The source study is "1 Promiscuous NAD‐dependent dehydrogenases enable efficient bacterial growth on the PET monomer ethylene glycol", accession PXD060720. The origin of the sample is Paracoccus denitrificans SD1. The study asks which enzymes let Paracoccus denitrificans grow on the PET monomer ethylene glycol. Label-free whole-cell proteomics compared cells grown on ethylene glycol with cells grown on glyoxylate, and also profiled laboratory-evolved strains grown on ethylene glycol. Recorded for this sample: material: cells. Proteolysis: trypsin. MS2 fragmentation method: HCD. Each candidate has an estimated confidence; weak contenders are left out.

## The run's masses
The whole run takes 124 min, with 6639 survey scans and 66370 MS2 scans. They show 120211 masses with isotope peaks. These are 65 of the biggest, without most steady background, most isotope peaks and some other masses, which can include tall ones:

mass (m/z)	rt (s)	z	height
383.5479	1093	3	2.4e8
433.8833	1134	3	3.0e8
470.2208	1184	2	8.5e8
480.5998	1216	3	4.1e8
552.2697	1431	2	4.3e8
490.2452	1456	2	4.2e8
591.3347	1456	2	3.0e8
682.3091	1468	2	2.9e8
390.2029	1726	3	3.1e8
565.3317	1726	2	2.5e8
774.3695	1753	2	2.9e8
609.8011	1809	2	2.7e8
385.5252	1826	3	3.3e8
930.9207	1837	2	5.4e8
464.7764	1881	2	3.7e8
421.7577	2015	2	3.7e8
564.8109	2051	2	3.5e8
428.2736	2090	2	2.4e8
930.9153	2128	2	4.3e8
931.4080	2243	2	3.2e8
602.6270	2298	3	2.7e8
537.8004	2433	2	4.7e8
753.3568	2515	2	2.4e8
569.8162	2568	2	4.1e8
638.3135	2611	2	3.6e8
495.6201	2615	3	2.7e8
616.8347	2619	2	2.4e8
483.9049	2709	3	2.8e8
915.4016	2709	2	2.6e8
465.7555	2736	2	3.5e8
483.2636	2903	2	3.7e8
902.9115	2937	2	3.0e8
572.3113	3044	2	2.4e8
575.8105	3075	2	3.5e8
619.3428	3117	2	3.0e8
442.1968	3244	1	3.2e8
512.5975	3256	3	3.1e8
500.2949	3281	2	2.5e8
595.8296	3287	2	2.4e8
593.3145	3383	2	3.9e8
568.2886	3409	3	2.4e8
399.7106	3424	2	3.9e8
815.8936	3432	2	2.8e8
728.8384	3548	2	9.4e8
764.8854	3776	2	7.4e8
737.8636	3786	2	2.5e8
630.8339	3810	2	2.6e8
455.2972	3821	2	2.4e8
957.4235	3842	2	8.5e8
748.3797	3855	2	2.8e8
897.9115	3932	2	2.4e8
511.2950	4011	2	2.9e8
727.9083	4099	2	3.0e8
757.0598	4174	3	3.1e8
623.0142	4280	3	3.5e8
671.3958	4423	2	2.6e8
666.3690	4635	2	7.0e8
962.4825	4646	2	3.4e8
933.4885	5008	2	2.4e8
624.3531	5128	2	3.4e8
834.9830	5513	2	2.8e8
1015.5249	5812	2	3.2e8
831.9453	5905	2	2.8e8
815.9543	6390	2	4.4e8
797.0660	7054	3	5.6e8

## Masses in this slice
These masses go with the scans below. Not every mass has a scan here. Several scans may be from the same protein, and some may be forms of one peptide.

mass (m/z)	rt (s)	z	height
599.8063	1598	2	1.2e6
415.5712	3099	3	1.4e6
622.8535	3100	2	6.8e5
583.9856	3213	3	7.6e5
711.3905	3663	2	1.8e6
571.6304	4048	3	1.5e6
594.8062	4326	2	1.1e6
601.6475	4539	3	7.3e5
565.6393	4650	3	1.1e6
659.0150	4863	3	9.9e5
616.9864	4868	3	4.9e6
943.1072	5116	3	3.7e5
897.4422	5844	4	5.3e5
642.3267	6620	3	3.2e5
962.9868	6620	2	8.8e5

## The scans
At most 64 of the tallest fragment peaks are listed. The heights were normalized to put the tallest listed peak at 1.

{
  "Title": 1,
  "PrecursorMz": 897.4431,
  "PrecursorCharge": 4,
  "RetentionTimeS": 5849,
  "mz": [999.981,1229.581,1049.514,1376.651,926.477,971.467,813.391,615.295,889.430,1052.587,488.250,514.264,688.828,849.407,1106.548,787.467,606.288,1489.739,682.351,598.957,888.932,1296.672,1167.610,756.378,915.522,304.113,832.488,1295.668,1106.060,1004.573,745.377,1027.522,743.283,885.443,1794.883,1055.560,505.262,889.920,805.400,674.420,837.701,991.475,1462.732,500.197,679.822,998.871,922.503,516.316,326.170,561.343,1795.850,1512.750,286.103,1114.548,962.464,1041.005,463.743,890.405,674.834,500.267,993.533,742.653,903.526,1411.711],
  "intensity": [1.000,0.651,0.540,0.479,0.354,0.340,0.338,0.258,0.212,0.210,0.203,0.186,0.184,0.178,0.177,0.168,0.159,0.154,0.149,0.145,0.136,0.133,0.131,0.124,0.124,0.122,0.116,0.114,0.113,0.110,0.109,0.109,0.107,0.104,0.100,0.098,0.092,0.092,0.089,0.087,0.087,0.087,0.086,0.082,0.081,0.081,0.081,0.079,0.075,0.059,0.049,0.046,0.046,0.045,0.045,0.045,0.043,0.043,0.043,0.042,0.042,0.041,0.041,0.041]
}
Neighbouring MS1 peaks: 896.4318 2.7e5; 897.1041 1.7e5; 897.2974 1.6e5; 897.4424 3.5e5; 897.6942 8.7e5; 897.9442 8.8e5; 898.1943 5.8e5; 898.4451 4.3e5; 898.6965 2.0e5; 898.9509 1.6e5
Annotation: 516.316 -> y4; 787.467 -> y7; 915.522 -> y8; 1052.587 -> y9; 1167.610 -> y10; 1295.668 -> y11; 756.378 -> y13^2; 849.407 -> y15^2; 598.957 -> y16^3; 971.467 -> y17^2; 999.981 -> y18^2; 1049.514 -> y19^2; 1106.060 -> y20^2; 682.351 -> b6; 813.391 -> b7; 926.477 -> b8; 463.743 -> b8^2; 1027.522 -> b9; 514.264 -> b9^2; 1114.548 -> b10; 1229.581 -> b11; 615.295 -> b11^2; 1376.651 -> b12; 688.828 -> b12^2; 1489.739 -> b13; 745.377 -> b13^2; 888.932 -> y16-18^2; 962.464 -> y17-18^2; 991.475 -> y18-17^2; 1041.005 -> y19-17^2; 505.262 -> b9-18^2; 606.288 -> b11-18^2; 679.822 -> b12-18^2; 286.103 -> int. TSD-18; 304.113 -> int. TSD; 326.170 -> int. PDI; 500.197 -> int. PGETD; 889.430 -> y16-18^2 iso1; 1296.672 -> y11 iso1
Call: EARPDIMLTSDFIVGFPGETDQDHQGTLELVR
How sure: firm
From: tRNA-2-methylthio-N(6)-dimethylallyladenosine synthase (miaB, A1B8C4)

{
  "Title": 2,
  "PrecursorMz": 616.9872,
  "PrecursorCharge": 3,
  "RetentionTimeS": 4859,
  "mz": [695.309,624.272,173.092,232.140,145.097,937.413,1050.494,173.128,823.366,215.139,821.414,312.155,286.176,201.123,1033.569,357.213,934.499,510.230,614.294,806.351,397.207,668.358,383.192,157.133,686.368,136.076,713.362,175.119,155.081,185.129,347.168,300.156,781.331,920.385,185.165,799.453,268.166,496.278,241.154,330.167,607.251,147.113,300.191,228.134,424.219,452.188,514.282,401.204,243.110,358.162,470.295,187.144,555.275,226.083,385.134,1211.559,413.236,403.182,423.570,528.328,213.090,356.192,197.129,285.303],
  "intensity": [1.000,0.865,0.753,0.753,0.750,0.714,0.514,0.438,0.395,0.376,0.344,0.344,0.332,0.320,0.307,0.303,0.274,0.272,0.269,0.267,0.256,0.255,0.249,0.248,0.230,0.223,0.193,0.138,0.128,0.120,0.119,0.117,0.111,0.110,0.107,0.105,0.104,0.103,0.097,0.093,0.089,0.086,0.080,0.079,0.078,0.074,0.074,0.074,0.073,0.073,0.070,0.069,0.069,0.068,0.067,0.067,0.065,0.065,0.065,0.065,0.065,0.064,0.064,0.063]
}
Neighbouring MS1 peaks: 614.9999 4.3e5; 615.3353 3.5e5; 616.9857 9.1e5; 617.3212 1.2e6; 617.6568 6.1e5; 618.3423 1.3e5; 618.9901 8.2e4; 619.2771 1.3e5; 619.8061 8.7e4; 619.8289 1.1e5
Annotation: none made
Call: unknown

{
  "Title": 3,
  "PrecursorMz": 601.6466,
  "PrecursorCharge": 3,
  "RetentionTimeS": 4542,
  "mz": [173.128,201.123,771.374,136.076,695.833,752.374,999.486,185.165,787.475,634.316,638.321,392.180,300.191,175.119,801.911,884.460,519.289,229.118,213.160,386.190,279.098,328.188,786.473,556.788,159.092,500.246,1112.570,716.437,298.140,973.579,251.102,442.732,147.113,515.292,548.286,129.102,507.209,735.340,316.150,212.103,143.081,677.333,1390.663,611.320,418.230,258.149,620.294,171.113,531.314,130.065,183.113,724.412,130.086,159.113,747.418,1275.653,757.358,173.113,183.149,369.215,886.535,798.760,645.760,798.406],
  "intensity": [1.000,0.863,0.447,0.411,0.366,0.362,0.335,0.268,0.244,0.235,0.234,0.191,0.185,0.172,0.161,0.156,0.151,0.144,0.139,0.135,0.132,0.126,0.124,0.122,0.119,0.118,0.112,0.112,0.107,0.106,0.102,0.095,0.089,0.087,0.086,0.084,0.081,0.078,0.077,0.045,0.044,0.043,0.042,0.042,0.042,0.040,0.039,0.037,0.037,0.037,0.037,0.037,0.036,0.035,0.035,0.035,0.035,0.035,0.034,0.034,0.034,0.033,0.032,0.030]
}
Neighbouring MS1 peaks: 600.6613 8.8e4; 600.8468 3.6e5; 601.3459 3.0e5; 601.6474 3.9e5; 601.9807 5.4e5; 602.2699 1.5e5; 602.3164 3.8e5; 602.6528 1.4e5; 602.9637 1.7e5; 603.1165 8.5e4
Annotation: 175.119 -> y1; 519.289 -> y5; 634.316 -> y6; 771.374 -> y7; 386.190 -> y7^2; 884.460 -> y8; 442.732 -> y8^2; 999.486 -> y9; 500.246 -> y9^2; 1112.570 -> y10; 556.788 -> y10^2; 638.321 -> y11^2; 1390.663 -> y12; 695.833 -> y12^2; 752.374 -> y13^2; 801.911 -> y14^2; 201.123 -> b2; 300.191 -> b3; 183.113 -> b2-18; 173.128 -> a2; 143.081 -> int. AA; 185.165 -> int. LV-28; 213.160 -> int. LV; 251.102 -> int. DY-28; 279.098 -> int. DY; 328.188 -> int. VID; 392.180 -> int. IDY; 507.209 -> int. DYLD; 136.076 -> immonium Y
Call: SLVIDYLDLHDAATTR
How sure: firm
From: Helix-turn-helix, type 11 domain protein (Pden_0408, A1AZ28)
Apparently also in the isolation window: LDSVAALIAEAK, charge 2, m/z 600.85; its peaks: 147.113 -> y1; 229.118 -> b2; 316.150 -> b3; 418.230 -> y4; 531.314 -> y5; 786.473 -> y8

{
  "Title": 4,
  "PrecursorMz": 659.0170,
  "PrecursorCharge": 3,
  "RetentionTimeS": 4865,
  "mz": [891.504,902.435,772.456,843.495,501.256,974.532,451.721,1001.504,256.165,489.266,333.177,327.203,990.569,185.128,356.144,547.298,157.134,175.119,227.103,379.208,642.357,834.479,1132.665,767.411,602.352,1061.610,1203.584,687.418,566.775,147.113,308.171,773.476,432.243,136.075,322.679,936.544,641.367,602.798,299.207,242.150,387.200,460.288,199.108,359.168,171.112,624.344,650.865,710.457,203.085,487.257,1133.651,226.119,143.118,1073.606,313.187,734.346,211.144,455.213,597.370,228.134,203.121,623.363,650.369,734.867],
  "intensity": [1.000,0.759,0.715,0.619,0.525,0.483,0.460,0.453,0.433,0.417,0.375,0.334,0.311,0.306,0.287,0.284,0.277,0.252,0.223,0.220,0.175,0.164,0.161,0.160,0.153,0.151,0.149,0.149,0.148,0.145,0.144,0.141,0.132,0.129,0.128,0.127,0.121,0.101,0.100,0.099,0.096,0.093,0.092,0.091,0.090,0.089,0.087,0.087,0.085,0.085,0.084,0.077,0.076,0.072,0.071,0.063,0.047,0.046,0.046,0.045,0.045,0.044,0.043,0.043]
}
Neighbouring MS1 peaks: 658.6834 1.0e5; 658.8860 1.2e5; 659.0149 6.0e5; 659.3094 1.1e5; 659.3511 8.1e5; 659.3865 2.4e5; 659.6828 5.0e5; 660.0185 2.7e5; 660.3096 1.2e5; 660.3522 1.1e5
Annotation: 147.113 -> y1; 333.177 -> y3; 432.243 -> y4; 489.266 -> y5; 602.352 -> y6; 772.456 -> y8; 843.495 -> y9; 974.532 -> y10; 1073.606 -> y11; 171.112 -> b2; 308.171 -> b3; 379.208 -> b4; 547.298 -> b6; 322.679 -> b7^2; 387.200 -> b8^2; 902.435 -> b9; 451.721 -> b9^2; 1001.504 -> b10; 501.256 -> b10^2; 566.775 -> b11^2; 1203.584 -> b12; 641.367 -> y7-18; 143.118 -> a2; 157.134 -> int. AL-28; 185.128 -> int. AL; 199.108 -> int. PE-28; 203.085 -> int. MA; 227.103 -> int. PE; 228.134 -> int. GLG; 242.150 -> int. ALG; 327.203 -> int. GLGV; 356.144 -> int. PEE; 455.213 -> int. PEEV
Call: GLHAPAPEEVMALGLGVGEK
How sure: firm
From: Transcriptional regulator, GntR family (Pden_2475, A1B4W8)

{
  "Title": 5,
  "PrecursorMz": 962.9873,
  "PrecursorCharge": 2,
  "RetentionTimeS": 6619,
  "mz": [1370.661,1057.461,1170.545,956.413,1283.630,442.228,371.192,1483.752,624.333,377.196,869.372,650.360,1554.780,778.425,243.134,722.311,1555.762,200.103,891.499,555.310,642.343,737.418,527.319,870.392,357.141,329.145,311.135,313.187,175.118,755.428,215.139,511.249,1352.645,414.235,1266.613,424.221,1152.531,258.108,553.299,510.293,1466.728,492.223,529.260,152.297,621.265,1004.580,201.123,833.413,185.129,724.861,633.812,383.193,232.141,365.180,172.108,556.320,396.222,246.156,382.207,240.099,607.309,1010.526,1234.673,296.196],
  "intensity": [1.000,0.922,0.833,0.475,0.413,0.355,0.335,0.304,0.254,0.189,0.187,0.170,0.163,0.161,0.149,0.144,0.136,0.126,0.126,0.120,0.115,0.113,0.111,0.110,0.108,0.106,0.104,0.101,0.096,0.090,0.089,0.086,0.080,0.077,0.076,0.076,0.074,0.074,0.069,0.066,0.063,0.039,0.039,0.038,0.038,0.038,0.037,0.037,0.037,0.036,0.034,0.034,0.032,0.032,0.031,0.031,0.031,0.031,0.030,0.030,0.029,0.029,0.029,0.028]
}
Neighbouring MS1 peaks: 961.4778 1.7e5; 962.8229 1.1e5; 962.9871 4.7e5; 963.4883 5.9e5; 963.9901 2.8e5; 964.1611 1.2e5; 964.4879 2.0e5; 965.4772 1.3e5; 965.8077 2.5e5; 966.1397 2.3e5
Annotation: 175.118 -> y1; 246.156 -> y2; 377.196 -> y3; 492.223 -> y4; 621.265 -> y5; 722.311 -> y6; 869.372 -> y7; 956.413 -> y8; 1057.461 -> y9; 1170.545 -> y10; 1283.630 -> y11; 1370.661 -> y12; 1483.752 -> y13; 1554.780 -> y14; 243.134 -> b2; 371.192 -> b3; 442.228 -> b4; 555.310 -> b5; 642.343 -> b6; 755.428 -> b7; 1152.531 -> y10-18; 1266.613 -> y11-17; 1352.645 -> y12-18; 1466.728 -> y13-17; 833.413 -> y15-17^2; 424.221 -> b4-18; 624.333 -> b6-18; 737.418 -> b7-18; 215.139 -> a2; 414.235 -> a4; 527.319 -> a5; 172.108 -> int. QA-28; 185.129 -> int. AL; 200.103 -> int. QA; 201.123 -> int. LS; 240.099 -> int. EQ-18; 258.108 -> int. EQ; 311.135 -> int. EQA-18; 313.187 -> int. QAL; 329.145 -> int. EQA
Call: LEQALSLLTSFTEDMAR
How sure: firm
From: Transcriptional regulator, GntR family (Pden_2475, A1B4W8)

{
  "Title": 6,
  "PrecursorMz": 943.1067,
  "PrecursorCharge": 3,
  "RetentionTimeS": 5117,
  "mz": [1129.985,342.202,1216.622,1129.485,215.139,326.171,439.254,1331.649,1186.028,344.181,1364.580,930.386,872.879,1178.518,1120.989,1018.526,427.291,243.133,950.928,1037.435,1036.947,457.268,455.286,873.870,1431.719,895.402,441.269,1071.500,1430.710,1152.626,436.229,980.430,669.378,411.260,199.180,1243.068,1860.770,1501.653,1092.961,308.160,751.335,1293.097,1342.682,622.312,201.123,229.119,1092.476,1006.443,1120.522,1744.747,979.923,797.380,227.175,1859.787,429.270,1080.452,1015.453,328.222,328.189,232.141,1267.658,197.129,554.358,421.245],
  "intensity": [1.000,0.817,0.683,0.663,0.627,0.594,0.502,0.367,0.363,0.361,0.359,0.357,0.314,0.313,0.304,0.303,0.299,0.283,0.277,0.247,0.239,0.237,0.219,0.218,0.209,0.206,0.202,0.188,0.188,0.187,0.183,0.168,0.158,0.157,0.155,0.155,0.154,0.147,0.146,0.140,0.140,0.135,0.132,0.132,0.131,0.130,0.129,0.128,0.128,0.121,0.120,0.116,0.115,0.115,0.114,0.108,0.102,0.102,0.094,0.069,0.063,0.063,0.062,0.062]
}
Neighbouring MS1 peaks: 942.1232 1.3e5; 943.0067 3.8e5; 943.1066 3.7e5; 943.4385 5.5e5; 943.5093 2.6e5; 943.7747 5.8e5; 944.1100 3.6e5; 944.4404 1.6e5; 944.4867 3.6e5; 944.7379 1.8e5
Annotation: 232.141 -> y2; 436.229 -> y4; 622.312 -> y5; 895.402 -> y8; 1178.518 -> y11; 1364.580 -> y13; 1501.653 -> y14; 751.335 -> y14^2; 1744.747 -> y16; 872.879 -> y16^2; 1859.787 -> y17; 930.386 -> y17^2; 979.923 -> y18^2; 1036.947 -> y19^2; 1129.485 -> y21^2; 1186.028 -> y22^2; 1293.097 -> y24^2; 243.133 -> b2; 344.181 -> b3; 457.268 -> b4; 1006.443 -> y9-18; 1092.476 -> y20-17^2; 1120.989 -> y21-17^2; 326.171 -> b3-18; 439.254 -> b4-18; 215.139 -> a2; 429.270 -> a4; 199.180 -> int. LL-28; 227.175 -> int. LL; 328.222 -> int. ITL; 980.430 -> y18^2 iso1; 1129.985 -> y21^2 iso1
Call: EITLLGQNVN[+0.9840]GWHGEGPEGSEWGFGR
How sure: firm
From: tRNA-2-methylthio-N(6)-dimethylallyladenosine synthase (miaB, A1B8C4)

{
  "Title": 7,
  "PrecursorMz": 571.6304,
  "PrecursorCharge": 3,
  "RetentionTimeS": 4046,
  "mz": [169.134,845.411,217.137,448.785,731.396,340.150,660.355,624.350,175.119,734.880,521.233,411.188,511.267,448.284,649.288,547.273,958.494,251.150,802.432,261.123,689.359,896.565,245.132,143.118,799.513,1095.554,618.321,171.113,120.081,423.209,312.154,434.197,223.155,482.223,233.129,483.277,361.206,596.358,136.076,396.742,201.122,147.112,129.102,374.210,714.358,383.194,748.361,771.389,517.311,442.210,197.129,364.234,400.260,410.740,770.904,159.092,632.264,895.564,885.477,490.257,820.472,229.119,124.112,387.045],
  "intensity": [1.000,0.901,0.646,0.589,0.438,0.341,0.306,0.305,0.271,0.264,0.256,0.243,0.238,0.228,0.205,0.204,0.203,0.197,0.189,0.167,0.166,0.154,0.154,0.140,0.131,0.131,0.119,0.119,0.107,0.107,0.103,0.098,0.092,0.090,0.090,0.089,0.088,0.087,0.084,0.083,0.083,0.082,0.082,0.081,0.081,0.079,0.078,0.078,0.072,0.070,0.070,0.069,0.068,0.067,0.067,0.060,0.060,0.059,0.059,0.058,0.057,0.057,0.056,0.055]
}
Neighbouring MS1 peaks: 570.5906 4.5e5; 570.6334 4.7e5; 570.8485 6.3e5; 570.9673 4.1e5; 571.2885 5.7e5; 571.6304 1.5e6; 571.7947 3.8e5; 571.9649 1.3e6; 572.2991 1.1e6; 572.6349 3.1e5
Annotation: 175.119 -> y1; 434.197 -> y4; 521.233 -> y5; 649.288 -> y6; 748.361 -> y7; 845.411 -> y8; 423.209 -> y8^2; 958.494 -> y9; 1095.554 -> y10; 734.880 -> y13^2; 490.257 -> y13^3; 245.132 -> b2; 632.264 -> y6-17; 217.137 -> a2; 364.234 -> int. LHL; 374.210 -> int. PYL; 511.267 -> int. PYLH; 624.350 -> int. PYLHL; 136.076 -> immonium Y
Call: LMPYLHLPVQSGSDR
How sure: firm
From: tRNA-2-methylthio-N(6)-dimethylallyladenosine synthase (miaB, A1B8C4)

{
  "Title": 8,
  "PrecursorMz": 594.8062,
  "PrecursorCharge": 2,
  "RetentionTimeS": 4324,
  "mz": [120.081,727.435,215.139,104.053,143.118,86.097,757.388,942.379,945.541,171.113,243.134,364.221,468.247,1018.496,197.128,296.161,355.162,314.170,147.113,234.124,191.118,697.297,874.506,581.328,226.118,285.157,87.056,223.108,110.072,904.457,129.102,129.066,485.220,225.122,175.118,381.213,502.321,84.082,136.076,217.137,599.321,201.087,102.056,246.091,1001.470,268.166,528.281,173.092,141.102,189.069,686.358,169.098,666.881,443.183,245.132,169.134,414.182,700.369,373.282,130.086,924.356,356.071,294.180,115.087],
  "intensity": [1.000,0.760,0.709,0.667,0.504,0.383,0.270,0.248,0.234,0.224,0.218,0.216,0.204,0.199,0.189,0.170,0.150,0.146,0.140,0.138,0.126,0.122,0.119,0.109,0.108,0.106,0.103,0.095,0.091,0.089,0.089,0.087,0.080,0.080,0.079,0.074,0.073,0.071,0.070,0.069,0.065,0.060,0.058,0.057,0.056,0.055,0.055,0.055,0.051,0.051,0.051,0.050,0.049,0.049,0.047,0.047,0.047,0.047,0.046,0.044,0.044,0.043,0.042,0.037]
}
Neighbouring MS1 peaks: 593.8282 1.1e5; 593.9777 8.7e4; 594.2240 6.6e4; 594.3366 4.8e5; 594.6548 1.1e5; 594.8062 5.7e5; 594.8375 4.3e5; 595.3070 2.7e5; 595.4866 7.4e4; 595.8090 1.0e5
Annotation: 147.113 -> y1; 294.180 -> y2; 381.213 -> y3; 528.281 -> y4; 599.321 -> y5; 700.369 -> y6; 757.388 -> y7; 904.457 -> y8; 1018.496 -> y9; 171.113 -> b2; 285.157 -> b3; 129.102 -> y1-18; 130.086 -> y1-17; 1001.470 -> y9-17; 143.118 -> a2; 84.082 -> immonium K-17; 87.056 -> immonium N; 120.081 -> immonium F
Call: AVNFGTAFSFK
How sure: firm
From: tRNA-2-methylthio-N(6)-dimethylallyladenosine synthase (miaB, A1B8C4)
Apparently also in the isolation window: EIAFPQELIK, charge 2, m/z 594.34; its peaks: 243.134 -> b2; 314.170 -> b3; 373.282 -> y3; 502.321 -> y4; 727.435 -> y6; 874.506 -> y7; 945.541 -> y8

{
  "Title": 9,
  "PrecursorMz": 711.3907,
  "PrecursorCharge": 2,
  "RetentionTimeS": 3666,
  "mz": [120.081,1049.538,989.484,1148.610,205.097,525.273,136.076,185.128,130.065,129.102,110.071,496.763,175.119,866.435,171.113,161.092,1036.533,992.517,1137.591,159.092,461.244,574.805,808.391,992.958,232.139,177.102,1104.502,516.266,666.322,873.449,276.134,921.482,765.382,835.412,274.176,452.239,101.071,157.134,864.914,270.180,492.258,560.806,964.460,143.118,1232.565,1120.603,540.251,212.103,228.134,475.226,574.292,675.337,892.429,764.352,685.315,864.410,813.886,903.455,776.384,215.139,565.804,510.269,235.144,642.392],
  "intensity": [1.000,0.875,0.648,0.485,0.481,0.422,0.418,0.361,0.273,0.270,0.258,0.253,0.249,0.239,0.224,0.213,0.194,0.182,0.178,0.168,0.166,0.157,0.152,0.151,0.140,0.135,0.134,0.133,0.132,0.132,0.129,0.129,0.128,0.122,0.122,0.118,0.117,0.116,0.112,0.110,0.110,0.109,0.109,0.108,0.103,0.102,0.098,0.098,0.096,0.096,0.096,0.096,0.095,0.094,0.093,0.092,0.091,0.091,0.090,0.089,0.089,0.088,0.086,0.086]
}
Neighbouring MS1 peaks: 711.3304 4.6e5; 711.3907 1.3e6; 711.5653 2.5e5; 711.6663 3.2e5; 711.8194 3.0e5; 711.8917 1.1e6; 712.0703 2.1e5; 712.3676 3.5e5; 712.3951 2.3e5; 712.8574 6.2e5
Annotation: 161.092 -> y2; 274.176 -> y3; 215.139 -> b2; 510.269 -> b5; 808.391 -> b8; 921.482 -> b9; 461.244 -> b9^2; 992.517 -> b10; 496.763 -> b10^2; 1049.538 -> b11; 525.273 -> b11^2; 1148.610 -> b12; 574.805 -> b12^2; 492.258 -> b5-18; 452.239 -> b9-18^2; 516.266 -> b11-18^2; 565.804 -> b12-18^2; 228.134 -> int. AGV; 270.180 -> int. GVL; 110.071 -> immonium H
Call: ITHSAPNSLAGVLAA
How sure: firm
From: tRNA-2-methylthio-N(6)-dimethylallyladenosine synthase (miaB, A1B8C4)

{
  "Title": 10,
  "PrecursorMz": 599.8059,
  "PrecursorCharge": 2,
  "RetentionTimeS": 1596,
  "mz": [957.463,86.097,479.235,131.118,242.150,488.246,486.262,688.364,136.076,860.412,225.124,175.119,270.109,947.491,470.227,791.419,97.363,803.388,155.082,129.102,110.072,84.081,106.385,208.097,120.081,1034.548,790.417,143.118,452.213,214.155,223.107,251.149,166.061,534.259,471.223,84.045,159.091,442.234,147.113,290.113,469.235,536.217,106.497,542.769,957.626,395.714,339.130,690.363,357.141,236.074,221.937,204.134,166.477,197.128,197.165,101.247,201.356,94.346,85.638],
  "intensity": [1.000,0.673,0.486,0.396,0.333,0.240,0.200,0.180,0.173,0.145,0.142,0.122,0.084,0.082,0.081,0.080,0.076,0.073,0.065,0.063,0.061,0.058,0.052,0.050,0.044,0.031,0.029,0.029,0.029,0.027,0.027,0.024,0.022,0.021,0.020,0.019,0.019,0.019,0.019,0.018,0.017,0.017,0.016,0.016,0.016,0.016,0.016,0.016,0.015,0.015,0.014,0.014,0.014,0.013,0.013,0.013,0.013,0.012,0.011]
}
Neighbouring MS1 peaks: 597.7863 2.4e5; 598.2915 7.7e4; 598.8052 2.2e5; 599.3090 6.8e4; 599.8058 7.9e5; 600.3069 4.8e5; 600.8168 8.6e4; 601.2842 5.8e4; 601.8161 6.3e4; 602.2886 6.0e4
Annotation: 175.119 -> y1; 488.246 -> y4; 688.364 -> y6; 803.388 -> y7; 860.412 -> y8; 957.463 -> y9; 479.235 -> y9^2; 242.150 -> b2; 471.223 -> y4-17; 534.259 -> y10-18^2; 225.124 -> b2-17; 790.417 -> b8-18; 214.155 -> a2; 155.082 -> int. PG; 270.109 -> int. PGD; 357.141 -> int. PGDS; 470.227 -> int. PGDSL; 84.045 -> immonium E-18; 86.097 -> immonium L/I
Call: LQPGDSLPSER
How sure: firm
From: Transcriptional regulator, GntR family (Pden_2475, A1B4W8)

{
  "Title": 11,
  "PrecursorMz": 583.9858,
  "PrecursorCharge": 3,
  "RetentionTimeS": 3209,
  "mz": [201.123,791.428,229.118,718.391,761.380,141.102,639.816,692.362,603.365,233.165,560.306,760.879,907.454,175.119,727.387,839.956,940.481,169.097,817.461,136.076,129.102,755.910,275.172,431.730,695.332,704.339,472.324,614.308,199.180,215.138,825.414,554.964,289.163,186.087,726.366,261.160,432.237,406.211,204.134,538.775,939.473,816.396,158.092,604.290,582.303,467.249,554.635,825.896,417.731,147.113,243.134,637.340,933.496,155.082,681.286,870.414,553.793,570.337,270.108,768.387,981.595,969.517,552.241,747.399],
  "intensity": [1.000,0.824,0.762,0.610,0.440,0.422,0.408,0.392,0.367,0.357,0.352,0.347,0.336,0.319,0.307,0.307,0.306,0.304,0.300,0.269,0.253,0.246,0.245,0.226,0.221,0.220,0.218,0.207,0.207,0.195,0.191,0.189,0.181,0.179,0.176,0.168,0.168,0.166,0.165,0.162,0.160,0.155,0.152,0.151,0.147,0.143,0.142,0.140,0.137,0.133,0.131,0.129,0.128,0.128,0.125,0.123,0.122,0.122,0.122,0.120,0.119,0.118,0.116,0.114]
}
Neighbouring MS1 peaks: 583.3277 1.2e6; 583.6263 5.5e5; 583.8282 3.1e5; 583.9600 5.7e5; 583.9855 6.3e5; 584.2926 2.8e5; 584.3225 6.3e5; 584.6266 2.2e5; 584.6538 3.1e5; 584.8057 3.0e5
Annotation: 175.119 -> y1; 472.324 -> y4; 603.365 -> y5; 718.391 -> y6; 817.461 -> y7; 755.910 -> y13^2; 791.428 -> y14^2; 839.956 -> y15^2; 560.306 -> y15^3; 169.097 -> b2; 933.496 -> b9; 467.249 -> b9^2; 639.816 -> b12^2; 158.092 -> y1-17; 747.399 -> y13-17^2; 141.102 -> a2; 637.340 -> int. PAQRPS
Call: APAQRPSPQVDMALLR
How sure: firm
From: Helix-turn-helix, type 11 domain protein (Pden_0408, A1AZ28)

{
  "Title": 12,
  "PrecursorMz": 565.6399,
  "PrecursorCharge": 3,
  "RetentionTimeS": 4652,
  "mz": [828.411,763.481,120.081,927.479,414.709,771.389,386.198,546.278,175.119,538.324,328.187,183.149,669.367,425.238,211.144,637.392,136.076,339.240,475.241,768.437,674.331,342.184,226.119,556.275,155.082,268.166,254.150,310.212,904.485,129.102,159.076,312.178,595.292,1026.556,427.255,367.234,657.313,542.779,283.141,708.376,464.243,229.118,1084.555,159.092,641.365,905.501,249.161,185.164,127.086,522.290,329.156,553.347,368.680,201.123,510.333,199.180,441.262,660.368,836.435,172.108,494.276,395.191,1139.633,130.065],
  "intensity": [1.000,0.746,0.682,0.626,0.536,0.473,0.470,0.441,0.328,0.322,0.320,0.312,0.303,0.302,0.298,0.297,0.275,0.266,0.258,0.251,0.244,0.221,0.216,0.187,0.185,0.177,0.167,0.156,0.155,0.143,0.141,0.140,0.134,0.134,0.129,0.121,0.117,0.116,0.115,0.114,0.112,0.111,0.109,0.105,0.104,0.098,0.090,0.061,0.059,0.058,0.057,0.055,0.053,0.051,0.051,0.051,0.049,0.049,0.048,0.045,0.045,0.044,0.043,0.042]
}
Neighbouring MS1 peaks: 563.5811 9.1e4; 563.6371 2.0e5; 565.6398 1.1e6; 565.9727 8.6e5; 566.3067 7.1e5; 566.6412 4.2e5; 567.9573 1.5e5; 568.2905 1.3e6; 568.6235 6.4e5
Annotation: 175.119 -> y1; 312.178 -> y2; 475.241 -> y3; 546.278 -> y4; 674.331 -> y5; 771.389 -> y6; 386.198 -> y6^2; 828.411 -> y7; 414.709 -> y7^2; 927.479 -> y8; 464.243 -> y8^2; 1026.556 -> y9; 1139.633 -> y10; 342.184 -> b3; 556.275 -> b5; 669.367 -> b6; 768.437 -> b7; 657.313 -> y5-17; 329.156 -> y5-17^2; 641.365 -> a6; 127.086 -> int. GP-28; 155.082 -> int. GP; 183.149 -> int. PI-28; 201.123 -> int. DL-28; 211.144 -> int. PI; 226.119 -> int. PQ; 229.118 -> int. DL; 254.150 -> int. VGP; 283.141 -> int. GPQ; 310.212 -> int. PIV; 328.187 -> int. IVD; 425.238 -> int. PIVD; 427.255 -> int. VDLV; 538.324 -> int. PIVDL; 637.392 -> int. PIVDLV; 136.076 -> immonium Y
Call: MPIVDLVVGPQAYHR
How sure: firm
From: tRNA-2-methylthio-N(6)-dimethylallyladenosine synthase (miaB, A1B8C4)

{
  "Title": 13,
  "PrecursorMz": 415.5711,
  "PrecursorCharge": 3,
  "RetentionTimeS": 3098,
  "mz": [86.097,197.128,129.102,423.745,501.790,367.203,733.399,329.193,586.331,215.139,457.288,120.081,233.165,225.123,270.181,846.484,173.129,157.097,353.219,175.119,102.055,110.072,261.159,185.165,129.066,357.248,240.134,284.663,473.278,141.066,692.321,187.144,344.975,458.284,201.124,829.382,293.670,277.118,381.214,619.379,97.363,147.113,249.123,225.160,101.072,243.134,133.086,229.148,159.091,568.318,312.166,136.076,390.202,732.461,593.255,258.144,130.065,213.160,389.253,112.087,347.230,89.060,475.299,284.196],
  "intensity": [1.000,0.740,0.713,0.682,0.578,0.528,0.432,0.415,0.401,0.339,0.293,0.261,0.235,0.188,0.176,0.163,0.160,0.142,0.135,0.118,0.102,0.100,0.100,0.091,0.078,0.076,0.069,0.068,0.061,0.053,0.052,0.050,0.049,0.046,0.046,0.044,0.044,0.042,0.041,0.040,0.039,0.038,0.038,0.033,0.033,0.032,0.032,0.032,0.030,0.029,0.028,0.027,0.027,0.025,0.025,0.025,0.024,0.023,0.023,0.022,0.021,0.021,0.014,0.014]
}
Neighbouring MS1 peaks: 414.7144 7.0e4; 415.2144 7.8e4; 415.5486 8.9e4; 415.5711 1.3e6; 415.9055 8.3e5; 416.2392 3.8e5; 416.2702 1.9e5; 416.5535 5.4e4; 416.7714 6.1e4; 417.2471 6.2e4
Annotation: 175.119 -> y1; 329.193 -> y3; 457.288 -> y4; 229.148 -> y4^2; 586.331 -> y5; 293.670 -> y5^2; 733.399 -> y6; 367.203 -> y6^2; 846.484 -> y7; 423.745 -> y7^2; 473.278 -> y8^2; 501.790 -> y9^2; 243.134 -> b2; 312.166 -> y3-17; 568.318 -> y5-18; 284.663 -> y5-18^2; 225.123 -> b2-18; 381.214 -> b4-18; 102.055 -> a1; 215.139 -> a2; 129.102 -> int. GV-28; 157.097 -> int. GV; 185.165 -> int. VL-28; 213.160 -> int. VL; 233.165 -> int. LF-28; 240.134 -> int. EK-18; 249.123 -> int. FE-28; 258.144 -> int. EK; 261.159 -> int. LF; 270.181 -> int. LGV; 277.118 -> int. FE; 390.202 -> int. LFE; 86.097 -> immonium L/I; 112.087 -> immonium R-17; 120.081 -> immonium F
Call: ELGVLFEKPGR
How sure: firm
From: tRNA-2-methylthio-N(6)-dimethylallyladenosine synthase (miaB, A1B8C4)

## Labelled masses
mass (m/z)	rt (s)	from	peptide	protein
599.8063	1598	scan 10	LQPGDSLPSER	Transcriptional regulator, GntR family (A1B4W8)
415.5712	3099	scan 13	ELGVLFEKPGR	miaB
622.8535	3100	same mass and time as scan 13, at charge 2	ELGVLFEKPGR	miaB
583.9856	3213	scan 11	APAQRPSPQVDMALLR	Helix-turn-helix, type 11 domain protein (A1AZ28)
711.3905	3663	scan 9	ITHSAPNSLAGVLAA	miaB
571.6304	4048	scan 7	LMPYLHLPVQSGSDR	miaB
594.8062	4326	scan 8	AVNFGTAFSFK	miaB
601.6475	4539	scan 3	SLVIDYLDLHDAATTR	Helix-turn-helix, type 11 domain protein (A1AZ28)
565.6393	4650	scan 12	MPIVDLVVGPQAYHR	miaB
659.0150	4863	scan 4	GLHAPAPEEVMALGLGVGEK	Transcriptional regulator, GntR family (A1B4W8)
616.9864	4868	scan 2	unlabelled	-
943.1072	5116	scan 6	EITLLGQNVN[+0.9840]GWHGEGPEGSEWGFGR	miaB
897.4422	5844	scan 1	EARPDIMLTSDFIVGFPGETDQDHQGTLELVR	miaB
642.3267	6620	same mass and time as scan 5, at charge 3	LEQALSLLTSFTEDMAR	Transcriptional regulator, GntR family (A1B4W8)
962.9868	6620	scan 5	LEQALSLLTSFTEDMAR	Transcriptional regulator, GntR family (A1B4W8)

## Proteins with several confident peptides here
- Scans 1, 6, 7, 8, 9, 12 and 13: 7 peptides of tRNA-2-methylthio-N(6)-dimethylallyladenosine synthase (miaB, A1B8C4). These scans cover residues 105-119, 201-226, 264-278, 301-343, 389-399 and 431-445 of its 445 residues.
- Scans 3 and 11: 2 peptides of Helix-turn-helix, type 11 domain protein (Pden_0408, A1AZ28). These scans cover residues 128-143 and 151-166 of its 233 residues.
- Scans 4, 5 and 10: 3 peptides of Transcriptional regulator, GntR family (Pden_2475, A1B4W8). These scans cover residues 35-45, 88-104 and 117-136 of its 255 residues.